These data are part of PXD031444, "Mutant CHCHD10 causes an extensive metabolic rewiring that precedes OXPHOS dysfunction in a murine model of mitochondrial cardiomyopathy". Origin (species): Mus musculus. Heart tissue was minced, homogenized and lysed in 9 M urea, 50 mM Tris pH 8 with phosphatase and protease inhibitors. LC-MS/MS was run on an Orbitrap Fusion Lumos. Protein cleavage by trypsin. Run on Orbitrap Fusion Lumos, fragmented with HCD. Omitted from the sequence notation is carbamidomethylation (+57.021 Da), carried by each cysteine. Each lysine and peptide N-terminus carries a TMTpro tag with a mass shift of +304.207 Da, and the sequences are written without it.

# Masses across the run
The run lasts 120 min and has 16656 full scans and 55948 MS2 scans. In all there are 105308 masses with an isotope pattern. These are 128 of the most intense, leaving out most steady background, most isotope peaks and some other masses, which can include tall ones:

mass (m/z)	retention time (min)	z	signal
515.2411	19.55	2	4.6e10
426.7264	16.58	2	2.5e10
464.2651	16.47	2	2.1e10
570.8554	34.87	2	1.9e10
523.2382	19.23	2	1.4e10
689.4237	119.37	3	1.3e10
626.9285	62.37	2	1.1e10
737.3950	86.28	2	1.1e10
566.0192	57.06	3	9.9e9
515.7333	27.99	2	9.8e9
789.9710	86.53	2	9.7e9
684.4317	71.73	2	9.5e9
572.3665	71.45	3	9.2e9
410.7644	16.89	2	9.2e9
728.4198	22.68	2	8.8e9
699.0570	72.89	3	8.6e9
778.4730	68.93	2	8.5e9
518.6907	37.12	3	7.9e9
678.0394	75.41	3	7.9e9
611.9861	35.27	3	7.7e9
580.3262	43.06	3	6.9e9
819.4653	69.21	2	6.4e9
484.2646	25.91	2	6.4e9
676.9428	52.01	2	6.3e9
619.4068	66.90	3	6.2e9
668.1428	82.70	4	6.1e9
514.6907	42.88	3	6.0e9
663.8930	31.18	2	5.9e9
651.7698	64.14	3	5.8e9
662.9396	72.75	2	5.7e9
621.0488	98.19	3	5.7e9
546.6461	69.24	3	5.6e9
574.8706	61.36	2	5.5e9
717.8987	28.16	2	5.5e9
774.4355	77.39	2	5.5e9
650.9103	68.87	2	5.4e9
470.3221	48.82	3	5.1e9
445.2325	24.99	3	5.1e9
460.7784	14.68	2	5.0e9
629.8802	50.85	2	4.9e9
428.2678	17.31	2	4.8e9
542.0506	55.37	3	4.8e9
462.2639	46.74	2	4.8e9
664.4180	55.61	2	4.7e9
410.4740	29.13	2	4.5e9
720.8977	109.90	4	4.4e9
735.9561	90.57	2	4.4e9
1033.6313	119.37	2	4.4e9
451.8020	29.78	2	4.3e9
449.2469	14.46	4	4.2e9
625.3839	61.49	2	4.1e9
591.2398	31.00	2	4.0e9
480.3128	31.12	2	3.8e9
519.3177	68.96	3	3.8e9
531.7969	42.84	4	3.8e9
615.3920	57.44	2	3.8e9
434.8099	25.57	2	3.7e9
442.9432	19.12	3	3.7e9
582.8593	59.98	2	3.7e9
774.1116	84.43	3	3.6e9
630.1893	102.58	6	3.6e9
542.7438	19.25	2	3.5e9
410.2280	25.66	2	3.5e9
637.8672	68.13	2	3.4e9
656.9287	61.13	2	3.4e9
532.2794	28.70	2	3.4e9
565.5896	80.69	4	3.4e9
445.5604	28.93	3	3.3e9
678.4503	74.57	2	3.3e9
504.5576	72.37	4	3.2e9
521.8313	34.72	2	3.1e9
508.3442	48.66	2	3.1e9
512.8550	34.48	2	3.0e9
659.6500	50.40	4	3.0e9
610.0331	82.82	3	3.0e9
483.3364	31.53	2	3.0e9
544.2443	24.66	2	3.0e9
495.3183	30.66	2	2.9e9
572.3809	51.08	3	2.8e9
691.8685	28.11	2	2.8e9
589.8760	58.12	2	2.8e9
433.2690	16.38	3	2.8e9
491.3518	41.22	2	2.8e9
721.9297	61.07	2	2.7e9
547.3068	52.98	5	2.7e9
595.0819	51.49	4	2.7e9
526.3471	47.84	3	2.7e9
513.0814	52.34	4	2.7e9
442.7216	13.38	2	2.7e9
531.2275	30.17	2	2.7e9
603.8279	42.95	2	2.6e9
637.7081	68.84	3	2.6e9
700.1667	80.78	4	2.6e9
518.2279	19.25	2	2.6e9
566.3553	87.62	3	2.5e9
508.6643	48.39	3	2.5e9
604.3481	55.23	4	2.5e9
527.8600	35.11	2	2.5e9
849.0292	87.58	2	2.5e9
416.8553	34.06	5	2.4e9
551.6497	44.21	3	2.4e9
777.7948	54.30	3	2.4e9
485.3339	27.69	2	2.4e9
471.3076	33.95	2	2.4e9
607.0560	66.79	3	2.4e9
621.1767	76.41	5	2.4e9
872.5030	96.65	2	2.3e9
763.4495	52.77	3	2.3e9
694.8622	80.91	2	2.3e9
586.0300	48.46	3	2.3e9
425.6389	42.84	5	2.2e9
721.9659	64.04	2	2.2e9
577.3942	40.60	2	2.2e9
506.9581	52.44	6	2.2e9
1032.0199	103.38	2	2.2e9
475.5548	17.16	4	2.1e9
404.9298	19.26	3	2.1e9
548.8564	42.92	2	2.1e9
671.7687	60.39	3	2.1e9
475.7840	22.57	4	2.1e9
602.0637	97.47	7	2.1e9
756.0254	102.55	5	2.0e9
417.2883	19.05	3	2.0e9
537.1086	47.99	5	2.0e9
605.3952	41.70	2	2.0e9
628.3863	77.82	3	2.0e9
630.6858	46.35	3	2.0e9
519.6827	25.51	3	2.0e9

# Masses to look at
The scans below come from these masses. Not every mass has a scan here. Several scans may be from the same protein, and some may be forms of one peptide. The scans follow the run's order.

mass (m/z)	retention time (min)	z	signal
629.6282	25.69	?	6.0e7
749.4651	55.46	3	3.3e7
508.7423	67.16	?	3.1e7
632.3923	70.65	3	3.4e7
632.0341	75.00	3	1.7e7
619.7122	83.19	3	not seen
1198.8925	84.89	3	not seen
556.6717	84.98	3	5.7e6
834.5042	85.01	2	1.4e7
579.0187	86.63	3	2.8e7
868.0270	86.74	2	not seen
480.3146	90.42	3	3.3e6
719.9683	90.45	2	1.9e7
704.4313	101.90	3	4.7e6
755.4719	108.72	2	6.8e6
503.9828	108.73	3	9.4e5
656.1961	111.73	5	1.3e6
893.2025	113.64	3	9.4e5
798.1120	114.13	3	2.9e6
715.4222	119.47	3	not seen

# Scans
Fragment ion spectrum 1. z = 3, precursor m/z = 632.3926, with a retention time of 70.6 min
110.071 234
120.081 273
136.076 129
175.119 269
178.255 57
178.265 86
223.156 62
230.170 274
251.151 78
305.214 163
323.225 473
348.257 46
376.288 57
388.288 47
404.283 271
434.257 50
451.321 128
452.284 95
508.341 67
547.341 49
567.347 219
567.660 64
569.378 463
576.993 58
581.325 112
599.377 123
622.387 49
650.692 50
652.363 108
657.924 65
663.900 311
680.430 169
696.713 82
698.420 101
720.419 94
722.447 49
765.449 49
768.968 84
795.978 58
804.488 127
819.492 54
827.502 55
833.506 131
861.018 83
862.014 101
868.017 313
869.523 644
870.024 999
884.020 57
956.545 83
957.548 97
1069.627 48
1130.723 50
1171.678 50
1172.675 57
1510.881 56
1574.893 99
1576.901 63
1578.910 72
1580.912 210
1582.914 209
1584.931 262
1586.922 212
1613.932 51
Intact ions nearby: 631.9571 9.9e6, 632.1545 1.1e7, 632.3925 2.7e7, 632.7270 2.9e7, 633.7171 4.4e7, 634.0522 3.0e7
Candidate peptides:
#1 FEALKEPLAIR: firm, 99%
Annotated peaks: 120.08: F immonium | 175.12: y1 | 305.21: tag ion | 452.28: b1 | 569.38: y5 | 581.33: b2 | 599.38: b5^2 | 652.36: b3 | 657.92: y9^2 | 663.90: b6^2 | 698.42: y6 | 722.45: y10^2 | 765.45: b4 | 768.97: b8^2 | 795.98: b9-NH3^2 | 804.49: b9^2 | 1130.72: y7

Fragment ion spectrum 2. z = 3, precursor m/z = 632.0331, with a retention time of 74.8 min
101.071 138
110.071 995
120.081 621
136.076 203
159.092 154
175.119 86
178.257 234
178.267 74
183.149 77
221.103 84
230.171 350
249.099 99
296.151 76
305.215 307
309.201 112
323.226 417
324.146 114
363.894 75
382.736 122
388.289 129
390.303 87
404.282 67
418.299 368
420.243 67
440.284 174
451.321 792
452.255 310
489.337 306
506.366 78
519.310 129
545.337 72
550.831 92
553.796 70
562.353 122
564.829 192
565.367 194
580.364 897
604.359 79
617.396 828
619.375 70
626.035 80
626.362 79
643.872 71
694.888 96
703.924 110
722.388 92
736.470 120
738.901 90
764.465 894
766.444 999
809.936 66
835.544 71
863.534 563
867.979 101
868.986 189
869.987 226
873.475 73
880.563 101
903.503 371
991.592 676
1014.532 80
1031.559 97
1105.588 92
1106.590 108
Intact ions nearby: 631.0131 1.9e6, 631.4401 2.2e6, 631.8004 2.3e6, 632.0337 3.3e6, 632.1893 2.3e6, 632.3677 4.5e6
Candidate peptides:
#1 LAQFVQHWEK: firm, 99%
Annotated peaks: 101.07: Q immonium | 110.07: H immonium | 120.08: F immonium | 159.09: W immonium | 296.15: int(HW-CO) | 305.22: tag ion | 324.15: int(HW) | 390.30: a1 | 418.30: b1 | 451.32: y1 | 452.26: y4^2 | 489.34: b2 | 562.35: y2-H2O | 564.83: b7^2 | 580.36: y2 | 617.40: b3 | 626.04: precursor-H2O^3 | 626.36: precursor-NH3^3 | 722.39: b9^2 | 736.47: a4 | 738.90: y9^2 | 764.47: b4 | 766.44: y3 | 863.53: b5 | 903.50: y4 | 991.59: b6 | 1014.53: y5-NH3 | 1031.56: y5

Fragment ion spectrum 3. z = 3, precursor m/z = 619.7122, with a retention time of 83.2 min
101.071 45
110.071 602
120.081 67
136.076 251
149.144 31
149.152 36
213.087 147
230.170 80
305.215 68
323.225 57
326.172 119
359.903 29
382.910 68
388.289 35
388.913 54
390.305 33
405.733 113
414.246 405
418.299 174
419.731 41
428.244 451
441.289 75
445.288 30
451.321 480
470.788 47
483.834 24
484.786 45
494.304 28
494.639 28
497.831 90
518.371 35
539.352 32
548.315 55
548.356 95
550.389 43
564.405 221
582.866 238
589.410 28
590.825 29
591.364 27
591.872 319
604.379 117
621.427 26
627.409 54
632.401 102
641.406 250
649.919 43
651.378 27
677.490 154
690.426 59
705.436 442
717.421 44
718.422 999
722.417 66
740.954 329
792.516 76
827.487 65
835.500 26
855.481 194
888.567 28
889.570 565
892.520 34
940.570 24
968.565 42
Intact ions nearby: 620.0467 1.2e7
Candidate peptides:
#1 IWNHLPDIIK: firm, 99%
Annotated peaks: 110.07: H immonium | 213.09: int(PD) | 305.22: tag ion | 326.17: int(LPD) | 390.31: a1 | 418.30: b1 | 419.73: b4-NH3^2 | 428.24: b4^2 | 445.29: y5^2 | 451.32: y1 | 484.79: b5^2 | 564.41: y2 | 590.83: b7^2 | 604.38: b2 | 677.49: y3 | 690.43: a3 | 718.42: b3 | 792.52: y4 | 827.49: a4 | 855.48: b4 | 889.57: y5 | 940.57: a5 | 968.57: b5

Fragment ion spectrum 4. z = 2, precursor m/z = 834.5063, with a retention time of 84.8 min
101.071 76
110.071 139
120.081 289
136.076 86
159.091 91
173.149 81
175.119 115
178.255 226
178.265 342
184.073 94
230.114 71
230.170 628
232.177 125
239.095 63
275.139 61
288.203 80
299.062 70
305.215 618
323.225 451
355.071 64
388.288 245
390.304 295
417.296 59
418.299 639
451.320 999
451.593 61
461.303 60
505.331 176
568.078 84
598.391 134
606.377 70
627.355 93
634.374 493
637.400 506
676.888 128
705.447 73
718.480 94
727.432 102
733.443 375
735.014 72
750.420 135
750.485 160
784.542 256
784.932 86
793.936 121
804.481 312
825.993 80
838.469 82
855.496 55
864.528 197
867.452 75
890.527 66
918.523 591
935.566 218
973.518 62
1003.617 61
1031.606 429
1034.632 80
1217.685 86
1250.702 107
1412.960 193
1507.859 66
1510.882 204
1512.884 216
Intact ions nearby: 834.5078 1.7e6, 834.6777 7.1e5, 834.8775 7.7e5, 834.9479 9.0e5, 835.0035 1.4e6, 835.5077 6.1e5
Candidate peptides:
#1 LSEVANLWK: firm, 99%
Annotated peaks: 159.09: W immonium | 305.22: tag ion | 390.30: a1 | 418.30: b1 | 451.32: y1 | 505.33: b2 | 606.38: a3 | 634.37: b3 | 637.40: y2 | 705.45: a4 | 733.44: b4 | 750.49: y3 | 804.48: b5 | 825.99: precursor-NH3^2 | 864.53: y4 | 890.53: a6 | 918.52: b6 | 935.57: y5 | 1003.62: a7 | 1031.61: b7 | 1034.63: y6 | 1217.69: b8 | 1250.70: y8

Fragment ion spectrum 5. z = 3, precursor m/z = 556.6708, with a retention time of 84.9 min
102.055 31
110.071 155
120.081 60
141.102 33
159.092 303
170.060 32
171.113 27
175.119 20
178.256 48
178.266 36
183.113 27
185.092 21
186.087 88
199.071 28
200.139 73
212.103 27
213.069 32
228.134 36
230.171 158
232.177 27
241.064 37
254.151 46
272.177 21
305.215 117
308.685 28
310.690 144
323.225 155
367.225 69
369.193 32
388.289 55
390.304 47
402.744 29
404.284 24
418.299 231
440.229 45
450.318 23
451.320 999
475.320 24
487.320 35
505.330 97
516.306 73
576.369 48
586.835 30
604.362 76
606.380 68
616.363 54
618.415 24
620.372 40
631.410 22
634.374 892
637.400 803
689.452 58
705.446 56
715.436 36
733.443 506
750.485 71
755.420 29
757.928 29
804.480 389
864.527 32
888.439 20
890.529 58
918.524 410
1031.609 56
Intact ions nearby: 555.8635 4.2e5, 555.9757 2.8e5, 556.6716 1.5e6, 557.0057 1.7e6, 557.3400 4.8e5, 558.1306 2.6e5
The same neutral mass as scan 4, in a different charge state and at about the same time. The peaks in common include that scan's b4, b5, b6, b7, y1, y2, y3 and y4.
Candidate peptides:
#1 LSEVANLWK: firm, 99%
Annotated peaks: 102.06: E immonium | 159.09: W immonium | 171.11: int(VA) | 186.09: int(AN) | 200.14: int(NL-CO) | 228.13: int(NL) | 305.22: tag ion | 310.69: y2-NH3^2 | 390.30: a1 | 418.30: b1 | 451.32: y1 | 487.32: b2-H2O | 505.33: b2 | 606.38: a3 | 616.36: b3-H2O | 620.37: y2-NH3 | 634.37: b3 | 637.40: y2 | 705.45: a4 | 715.44: b4-H2O | 733.44: b4 | 750.49: y3 | 804.48: b5 | 864.53: y4 | 890.53: a6 | 918.52: b6 | 1031.61: b7

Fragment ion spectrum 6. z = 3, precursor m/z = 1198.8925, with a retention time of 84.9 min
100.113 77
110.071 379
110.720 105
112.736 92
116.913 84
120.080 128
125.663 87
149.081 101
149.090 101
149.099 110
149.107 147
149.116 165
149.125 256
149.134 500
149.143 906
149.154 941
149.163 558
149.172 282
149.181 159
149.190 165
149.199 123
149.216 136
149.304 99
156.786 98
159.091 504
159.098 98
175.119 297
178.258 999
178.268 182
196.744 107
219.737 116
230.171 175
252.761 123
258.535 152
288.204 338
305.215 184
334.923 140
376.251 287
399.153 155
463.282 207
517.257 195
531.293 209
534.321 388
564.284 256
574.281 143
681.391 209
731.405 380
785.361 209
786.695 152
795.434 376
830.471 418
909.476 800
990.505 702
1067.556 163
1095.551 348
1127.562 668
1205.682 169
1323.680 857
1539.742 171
Candidate peptides:
#1 ASAFNNWCENAEEDLSEPVHCVSLNEIR: firm, 99%
Annotated peaks: 110.07: H immonium | 120.08: F immonium | 159.09: W immonium | 175.12: y1 | 288.20: y2 | 305.22: tag ion | 376.25: b1 | 463.28: b2 | 531.29: y4 | 534.32: b3 | 564.28: y9^2 | 681.39: b4 | 731.41: y6 | 795.43: b5 | 830.47: y7 | 909.48: b6 | 990.51: y8 | 1067.56: a7 | 1095.55: b7 | 1127.56: y9 | 1323.68: y11

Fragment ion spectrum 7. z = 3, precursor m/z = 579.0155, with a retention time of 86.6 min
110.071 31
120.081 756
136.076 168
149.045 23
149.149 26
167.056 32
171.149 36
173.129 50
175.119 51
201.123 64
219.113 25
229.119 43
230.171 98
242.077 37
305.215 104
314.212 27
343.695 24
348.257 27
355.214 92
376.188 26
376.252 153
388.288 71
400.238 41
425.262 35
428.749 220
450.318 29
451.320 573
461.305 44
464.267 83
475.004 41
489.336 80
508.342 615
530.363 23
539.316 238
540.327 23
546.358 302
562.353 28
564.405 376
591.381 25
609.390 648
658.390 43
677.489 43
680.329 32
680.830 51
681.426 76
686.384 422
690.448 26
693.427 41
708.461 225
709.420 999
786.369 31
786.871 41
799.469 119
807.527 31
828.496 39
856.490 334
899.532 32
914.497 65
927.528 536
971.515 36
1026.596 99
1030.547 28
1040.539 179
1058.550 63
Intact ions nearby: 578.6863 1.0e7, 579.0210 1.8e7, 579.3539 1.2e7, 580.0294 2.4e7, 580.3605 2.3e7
Candidate peptides:
#1 AYFLDGSLLK: firm, 99%
Annotated peaks: 120.08: F immonium | 136.08: Y immonium | 305.22: tag ion | 348.26: a1 | 376.19: int(FLD) | 376.25: b1 | 451.32: y1 | 539.32: b2 | 564.41: y2 | 658.39: a3 | 677.49: y3 | 686.38: b3 | 799.47: b4 | 914.50: b5 | 971.52: b6 | 1040.54: b7-H2O | 1058.55: b7

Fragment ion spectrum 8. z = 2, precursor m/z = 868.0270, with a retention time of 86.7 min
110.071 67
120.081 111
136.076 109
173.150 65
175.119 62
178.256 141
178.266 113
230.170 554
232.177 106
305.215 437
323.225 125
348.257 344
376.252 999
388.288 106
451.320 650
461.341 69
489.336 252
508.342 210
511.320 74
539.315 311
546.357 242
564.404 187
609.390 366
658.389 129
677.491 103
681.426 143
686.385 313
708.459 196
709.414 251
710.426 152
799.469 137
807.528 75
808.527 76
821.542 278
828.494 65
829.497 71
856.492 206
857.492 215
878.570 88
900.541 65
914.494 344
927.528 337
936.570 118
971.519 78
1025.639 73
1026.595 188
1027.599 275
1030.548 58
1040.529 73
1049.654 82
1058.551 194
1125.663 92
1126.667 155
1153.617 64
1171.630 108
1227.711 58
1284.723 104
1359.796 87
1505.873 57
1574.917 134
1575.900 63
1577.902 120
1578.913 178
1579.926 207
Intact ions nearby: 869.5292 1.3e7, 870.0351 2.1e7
The same neutral mass as scan 7, in a different charge state and at about the same time. Shared peaks include scan 7's b3, b4, b5, b6, b7, y1, y2 and y3.
Candidate peptides:
#1 AYFLDGSLLK: good, 90%
Annotated peaks: 120.08: F immonium | 136.08: Y immonium | 305.22: tag ion | 348.26: a1 | 376.25: b1 | 451.32: y1 | 511.32: a2 | 539.32: b2 | 564.40: y2 | 658.39: a3 | 677.49: y3 | 686.39: b3 | 799.47: b4 | 821.54: y5 | 914.49: b5 | 936.57: y6 | 971.52: b6 | 1030.55: a7 | 1040.53: b7-H2O | 1049.65: y7 | 1058.55: b7 | 1153.62: b8-H2O | 1171.63: b8 | 1284.72: b9 | 1359.80: y9
Probably co-isolated: ALGYFAVVTGK, 2+, precursor 867.53. Ions: 489.34: b2 | 508.34: y2 | 546.36: b3 | 609.39: y3 | 708.46: y4 | 807.53: y5 | 856.49: b5 | 878.57: y6 | 927.53: b6 | 1025.64: y7 | 1026.60: b7 | 1125.66: b8

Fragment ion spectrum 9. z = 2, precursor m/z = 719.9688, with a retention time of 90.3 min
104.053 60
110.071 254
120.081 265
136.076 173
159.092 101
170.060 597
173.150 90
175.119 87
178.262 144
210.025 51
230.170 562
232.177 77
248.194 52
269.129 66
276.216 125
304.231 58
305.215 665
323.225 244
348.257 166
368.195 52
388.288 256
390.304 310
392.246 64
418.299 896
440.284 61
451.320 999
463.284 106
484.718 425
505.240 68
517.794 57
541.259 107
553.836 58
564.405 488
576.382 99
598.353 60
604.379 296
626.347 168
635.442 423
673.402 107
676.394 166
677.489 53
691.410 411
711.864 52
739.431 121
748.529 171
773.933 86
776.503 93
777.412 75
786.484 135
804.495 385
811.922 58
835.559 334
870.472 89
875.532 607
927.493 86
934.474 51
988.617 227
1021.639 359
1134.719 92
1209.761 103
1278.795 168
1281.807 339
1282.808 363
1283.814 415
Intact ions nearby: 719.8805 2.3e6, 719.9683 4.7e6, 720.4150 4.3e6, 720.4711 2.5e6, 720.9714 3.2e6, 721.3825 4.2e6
Candidate peptides:
#1 LWSLALK: firm, 99%
Annotated peaks: 159.09: W immonium | 305.22: tag ion | 390.30: a1 | 418.30: b1 | 451.32: y1 | 564.41: y2 | 576.38: a2 | 604.38: b2 | 635.44: y3 | 673.40: b3-H2O | 691.41: b3 | 748.53: y4 | 776.50: a4 | 786.48: b4-H2O | 804.50: b4 | 835.56: y5 | 875.53: b5 | 988.62: b6 | 1021.64: y6

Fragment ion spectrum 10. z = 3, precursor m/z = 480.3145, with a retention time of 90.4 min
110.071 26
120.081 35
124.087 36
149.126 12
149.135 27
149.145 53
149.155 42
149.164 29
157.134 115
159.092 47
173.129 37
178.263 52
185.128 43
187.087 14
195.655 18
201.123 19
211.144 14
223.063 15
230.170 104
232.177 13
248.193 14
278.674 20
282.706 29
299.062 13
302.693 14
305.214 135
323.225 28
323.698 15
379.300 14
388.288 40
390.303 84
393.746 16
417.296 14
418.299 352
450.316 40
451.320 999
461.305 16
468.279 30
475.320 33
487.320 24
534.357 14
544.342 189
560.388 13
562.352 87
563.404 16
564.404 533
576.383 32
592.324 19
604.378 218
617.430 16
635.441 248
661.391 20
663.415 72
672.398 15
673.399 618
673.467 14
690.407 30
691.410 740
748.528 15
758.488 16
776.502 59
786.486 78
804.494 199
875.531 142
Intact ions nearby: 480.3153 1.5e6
Same neutral mass as scan 9, in a different charge state and at about the same time. The peaks in common include scan 9's b2, b3, b4, b5, y1, y2, y3 and y4.
Candidate peptides:
#1 LWSLALK: firm, 99%
Annotated peaks: 157.13: int(LA-CO) | 159.09: W immonium | 173.13: int(SL-CO) | 185.13: int(LA) | 201.12: int(SL) | 282.71: y2^2 | 305.21: tag ion | 390.30: a1 | 418.30: b1 | 451.32: y1 | 564.40: y2 | 576.38: a2 | 604.38: b2 | 617.43: y3-H2O | 635.44: y3 | 663.42: a3 | 673.40: b3-H2O | 691.41: b3 | 748.53: y4 | 776.50: a4 | 786.49: b4-H2O | 804.49: b4 | 875.53: b5

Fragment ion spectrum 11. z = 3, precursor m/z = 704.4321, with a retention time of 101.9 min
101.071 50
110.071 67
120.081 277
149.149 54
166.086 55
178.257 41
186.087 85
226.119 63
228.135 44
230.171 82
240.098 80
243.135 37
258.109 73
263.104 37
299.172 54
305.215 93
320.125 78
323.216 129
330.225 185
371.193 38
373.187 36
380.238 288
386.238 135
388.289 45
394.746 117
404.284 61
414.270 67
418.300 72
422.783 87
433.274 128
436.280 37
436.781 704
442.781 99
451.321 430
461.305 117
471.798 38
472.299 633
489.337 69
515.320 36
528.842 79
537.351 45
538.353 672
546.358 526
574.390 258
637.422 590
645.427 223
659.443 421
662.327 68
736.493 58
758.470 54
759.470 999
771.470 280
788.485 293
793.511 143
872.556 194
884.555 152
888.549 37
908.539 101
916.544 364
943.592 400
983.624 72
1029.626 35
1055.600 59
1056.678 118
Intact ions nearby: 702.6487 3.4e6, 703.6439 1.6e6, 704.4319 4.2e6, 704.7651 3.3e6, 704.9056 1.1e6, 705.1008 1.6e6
Candidate peptides:
#1 GVIANIALFDGVVSK: firm, 98%
Annotated peaks: 120.08: F immonium | 186.09: int(AN) | 228.14: int(NI) | 263.10: int(FD) | 299.17: int(IAN) | 305.22: tag ion | 320.13: int(FDG) | 371.19: int(DGVV) | 451.32: y1 | 461.31: b2 | 538.35: y2 | 574.39: b3 | 637.42: y3 | 645.43: b4 | 736.49: y4 | 759.47: b5 | 793.51: y5 | 872.56: b6 | 908.54: y6 | 943.59: b7 | 1055.60: y7 | 1056.68: b8

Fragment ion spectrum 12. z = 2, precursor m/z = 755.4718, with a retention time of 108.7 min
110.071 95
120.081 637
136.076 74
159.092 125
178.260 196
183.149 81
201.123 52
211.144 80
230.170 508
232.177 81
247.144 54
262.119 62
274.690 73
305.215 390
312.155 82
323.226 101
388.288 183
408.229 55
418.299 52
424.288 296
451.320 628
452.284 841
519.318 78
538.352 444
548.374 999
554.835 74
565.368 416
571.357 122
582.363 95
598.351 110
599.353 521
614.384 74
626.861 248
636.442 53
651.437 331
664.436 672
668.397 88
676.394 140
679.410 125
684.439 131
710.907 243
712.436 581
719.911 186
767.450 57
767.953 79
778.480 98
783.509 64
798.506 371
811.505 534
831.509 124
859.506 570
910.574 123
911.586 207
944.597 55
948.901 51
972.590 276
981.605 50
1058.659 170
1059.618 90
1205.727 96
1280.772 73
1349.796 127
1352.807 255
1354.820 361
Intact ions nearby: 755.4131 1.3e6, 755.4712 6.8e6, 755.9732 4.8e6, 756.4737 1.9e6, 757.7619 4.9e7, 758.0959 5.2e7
Candidate peptides:
#1 FFLFLSK: firm, 99%
Annotated peaks: 120.08: F immonium | 201.12: int(LS) | 305.22: tag ion | 408.23: int(FLF) | 424.29: a1 | 451.32: y1 | 452.28: b1 | 538.35: y2 | 571.36: a2 | 599.35: b2 | 651.44: y3 | 684.44: a3 | 712.44: b3 | 798.51: y4 | 831.51: a4 | 859.51: b4 | 911.59: y5 | 944.60: a5 | 972.59: b5 | 1058.66: y6 | 1059.62: b6

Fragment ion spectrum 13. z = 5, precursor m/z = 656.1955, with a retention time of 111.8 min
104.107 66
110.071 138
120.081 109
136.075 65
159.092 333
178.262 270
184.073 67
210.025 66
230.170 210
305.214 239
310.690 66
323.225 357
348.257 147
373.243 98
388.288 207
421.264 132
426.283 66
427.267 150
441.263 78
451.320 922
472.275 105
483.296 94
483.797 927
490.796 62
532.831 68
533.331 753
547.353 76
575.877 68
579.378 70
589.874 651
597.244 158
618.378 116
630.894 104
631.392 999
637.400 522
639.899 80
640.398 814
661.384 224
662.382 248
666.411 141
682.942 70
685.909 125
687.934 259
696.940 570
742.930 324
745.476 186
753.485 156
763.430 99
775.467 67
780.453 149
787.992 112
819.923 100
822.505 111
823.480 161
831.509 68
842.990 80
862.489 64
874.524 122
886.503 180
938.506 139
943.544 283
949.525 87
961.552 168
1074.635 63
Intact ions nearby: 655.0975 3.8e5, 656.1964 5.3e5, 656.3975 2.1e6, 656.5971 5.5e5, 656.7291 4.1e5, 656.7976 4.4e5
Candidate peptides:
#1 KNDVLTLLSSINKDWWK: firm, 99%
Annotated peaks: 159.09: W immonium | 305.21: tag ion | 310.69: y2-NH3^2 | 426.28: b2^2 | 451.32: y1 | 483.80: b3^2 | 533.33: b4^2 | 547.35: int(NK) | 589.87: b5^2 | 631.39: b6-H2O^2 | 637.40: y2 | 640.40: b6^2 | 662.38: int(NKD) | 685.91: y5^2 | 687.93: b7-H2O^2 | 696.94: b7^2 | 742.93: y6^2 | 753.49: b8^2 | 775.47: int(INKD) | 787.99: b9-H2O^2 | 823.48: y3 | 831.51: b10-H2O^2 | 842.99: y8^2 | 886.50: y9^2 | 938.51: y4

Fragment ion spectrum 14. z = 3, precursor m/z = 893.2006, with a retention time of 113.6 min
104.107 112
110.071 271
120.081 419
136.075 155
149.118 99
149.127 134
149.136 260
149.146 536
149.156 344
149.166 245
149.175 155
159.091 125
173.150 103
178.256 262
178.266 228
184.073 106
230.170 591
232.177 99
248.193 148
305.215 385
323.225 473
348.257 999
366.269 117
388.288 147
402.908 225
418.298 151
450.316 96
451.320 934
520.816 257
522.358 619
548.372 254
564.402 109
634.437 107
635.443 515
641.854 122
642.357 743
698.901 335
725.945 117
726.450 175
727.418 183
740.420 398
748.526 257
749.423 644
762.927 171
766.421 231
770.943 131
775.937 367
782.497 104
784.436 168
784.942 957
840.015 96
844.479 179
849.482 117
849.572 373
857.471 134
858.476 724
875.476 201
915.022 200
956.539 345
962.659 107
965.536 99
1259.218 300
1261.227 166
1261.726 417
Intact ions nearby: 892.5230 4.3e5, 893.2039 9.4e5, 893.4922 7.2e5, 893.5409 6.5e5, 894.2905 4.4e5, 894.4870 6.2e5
Candidate peptides:
#1 TKSN[+0.9840]GADLTAFLTLLAK: good, 95%
Annotated peaks: 120.08: F immonium | 305.22: tag ion | 451.32: y1 | 520.82: b4^2 | 522.36: y2 | 635.44: y3 | 642.36: b7^2 | 698.90: b8^2 | 740.42: b9-H2O^2 | 748.53: y4 | 749.42: b9^2 | 775.94: b10-H2O^2 | 784.94: b10^2 | 849.57: y5 | 858.48: b11^2 | 915.02: b12^2 | 956.54: b13-H2O^2 | 962.66: y6 | 965.54: b13^2

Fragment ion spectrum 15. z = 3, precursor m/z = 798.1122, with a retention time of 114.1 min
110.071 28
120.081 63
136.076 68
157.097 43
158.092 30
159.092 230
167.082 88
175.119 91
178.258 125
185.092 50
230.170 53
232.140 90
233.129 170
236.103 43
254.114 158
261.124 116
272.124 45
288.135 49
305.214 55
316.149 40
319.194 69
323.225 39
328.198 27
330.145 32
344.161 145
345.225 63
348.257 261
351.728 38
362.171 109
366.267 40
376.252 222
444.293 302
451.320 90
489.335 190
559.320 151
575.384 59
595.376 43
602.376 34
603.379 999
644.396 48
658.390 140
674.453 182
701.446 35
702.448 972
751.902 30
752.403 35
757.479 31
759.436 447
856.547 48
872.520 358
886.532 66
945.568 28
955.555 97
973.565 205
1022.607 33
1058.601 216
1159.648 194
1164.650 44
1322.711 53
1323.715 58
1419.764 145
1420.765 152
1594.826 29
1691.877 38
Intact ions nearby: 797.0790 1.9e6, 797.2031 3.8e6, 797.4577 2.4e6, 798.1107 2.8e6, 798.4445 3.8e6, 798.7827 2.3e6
Candidate peptides:
#1 ALNVPSSPYTWLTVDVLGR: firm, 99%
Annotated peaks: 136.08: Y immonium | 157.10: int(PS-CO) | 158.09: y1-NH3 | 159.09: W immonium | 167.08: int(PS-H2O) | 175.12: y1 | 185.09: int(PS) | 232.14: y2 | 233.13: int(PY-CO) | 254.11: int(PSS-H2O) | 261.12: int(PY) | 272.12: int(PSS) | 288.14: int(TW) | 305.21: tag ion | 316.15: int(TVD) | 328.20: y3-NH3 | 344.16: int(PYT-H2O) | 345.23: y3 | 348.26: a1 | 362.17: int(PYT) | 376.25: b1 | 444.29: y4 | 489.34: b2 | 559.32: y5 | 575.38: a3 | 603.38: b3 | 658.39: y6 | 674.45: a4 | 702.45: b4 | 759.44: y7 | 872.52: y8 | 886.53: b6 | 945.57: a7 | 955.56: b7-H2O | 973.57: b7 | 1058.60: y9 | 1159.65: y10 | 1322.71: y11 | 1323.72: y11 iso1 | 1419.76: y12 | 1420.77: y12 iso1

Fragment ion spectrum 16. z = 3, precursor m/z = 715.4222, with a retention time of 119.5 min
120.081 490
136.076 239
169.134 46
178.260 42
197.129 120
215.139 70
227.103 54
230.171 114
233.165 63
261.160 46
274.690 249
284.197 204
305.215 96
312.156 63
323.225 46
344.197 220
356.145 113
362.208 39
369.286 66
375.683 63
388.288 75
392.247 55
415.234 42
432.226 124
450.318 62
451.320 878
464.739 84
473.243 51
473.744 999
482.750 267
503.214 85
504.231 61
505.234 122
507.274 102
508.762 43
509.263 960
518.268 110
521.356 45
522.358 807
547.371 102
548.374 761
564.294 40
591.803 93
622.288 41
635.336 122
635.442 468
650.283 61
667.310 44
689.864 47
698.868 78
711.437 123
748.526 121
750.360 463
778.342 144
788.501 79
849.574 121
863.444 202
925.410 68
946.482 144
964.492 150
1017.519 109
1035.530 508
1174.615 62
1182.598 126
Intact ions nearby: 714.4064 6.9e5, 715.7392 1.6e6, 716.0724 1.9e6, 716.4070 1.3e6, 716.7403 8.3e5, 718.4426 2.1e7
Relative to scan 14, the neutral mass is about 533.34 Da lighter. Recurring here: that scan's y1, y2, y3, y4 and y5.
Candidate peptides:
#1 SN[+0.9840]GADLTAFLTLLAK: firm, 99%
Annotated peaks: 120.08: F immonium | 197.13: int(LT-H2O) | 215.14: int(LT) | 233.17: int(FL-CO) | 261.16: int(FL) | 305.22: tag ion | 344.20: int(FLT-H2O) | 362.21: int(FLT) | 392.25: b1 | 451.32: y1 | 507.27: b2 | 522.36: y2 | 564.29: b3 | 635.34: b4 | 635.44: y3 | 748.53: y4 | 750.36: b5 | 849.57: y5 | 863.44: b6 | 946.48: b7-H2O | 964.49: b7 | 1017.52: b8-H2O | 1035.53: b8 | 1182.60: b9

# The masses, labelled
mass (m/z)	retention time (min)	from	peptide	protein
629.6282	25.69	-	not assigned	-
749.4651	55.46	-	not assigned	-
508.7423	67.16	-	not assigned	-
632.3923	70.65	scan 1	FEALKEPLAIR	Spta1
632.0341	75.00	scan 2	LAQFVQHWEK	Spta1
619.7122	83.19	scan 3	IWNHLPDIIK	Spta1
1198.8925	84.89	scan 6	ASAFNNWCENAEEDLSEPVHCVSLNEIR	Spta1
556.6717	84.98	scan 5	LSEVANLWK	Spta1
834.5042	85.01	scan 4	LSEVANLWK	Spta1
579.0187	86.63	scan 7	AYFLDGSLLK	Spta1
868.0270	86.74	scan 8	AYFLDGSLLK	Spta1
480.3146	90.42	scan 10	LWSLALK	Spta1
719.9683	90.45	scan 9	LWSLALK	Spta1
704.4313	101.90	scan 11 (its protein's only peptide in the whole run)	GVIANIALFDGVVSK	Guf1 (rests on one peptide)
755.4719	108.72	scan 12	FFLFLSK	Spta1
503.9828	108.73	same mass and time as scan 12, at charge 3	FFLFLSK	Spta1
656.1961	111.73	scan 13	KNDVLTLLSSINKDWWK	Spta1
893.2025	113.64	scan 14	TKSN[+0.9840]GADLTAFLTLLAK	Spta1
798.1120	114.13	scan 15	ALNVPSSPYTWLTVDVLGR	Spta1
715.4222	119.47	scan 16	SN[+0.9840]GADLTAFLTLLAK	Spta1

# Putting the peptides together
- Scans 1, 2, 3, 4, 5, 6, 7, 8, 9, 10, 12, 13, 14, 15 and 16: 12 peptides of Spectrin alpha chain, erythrocytic 1 (Spta1, P08032). These scans cover residues 247-253, 660-668, 773-783, 998-1014, 1289-1295, 1792-1801, 1949-1965, 2048-2075, 2107-2135 and 2174-2183 of its 2415 residues.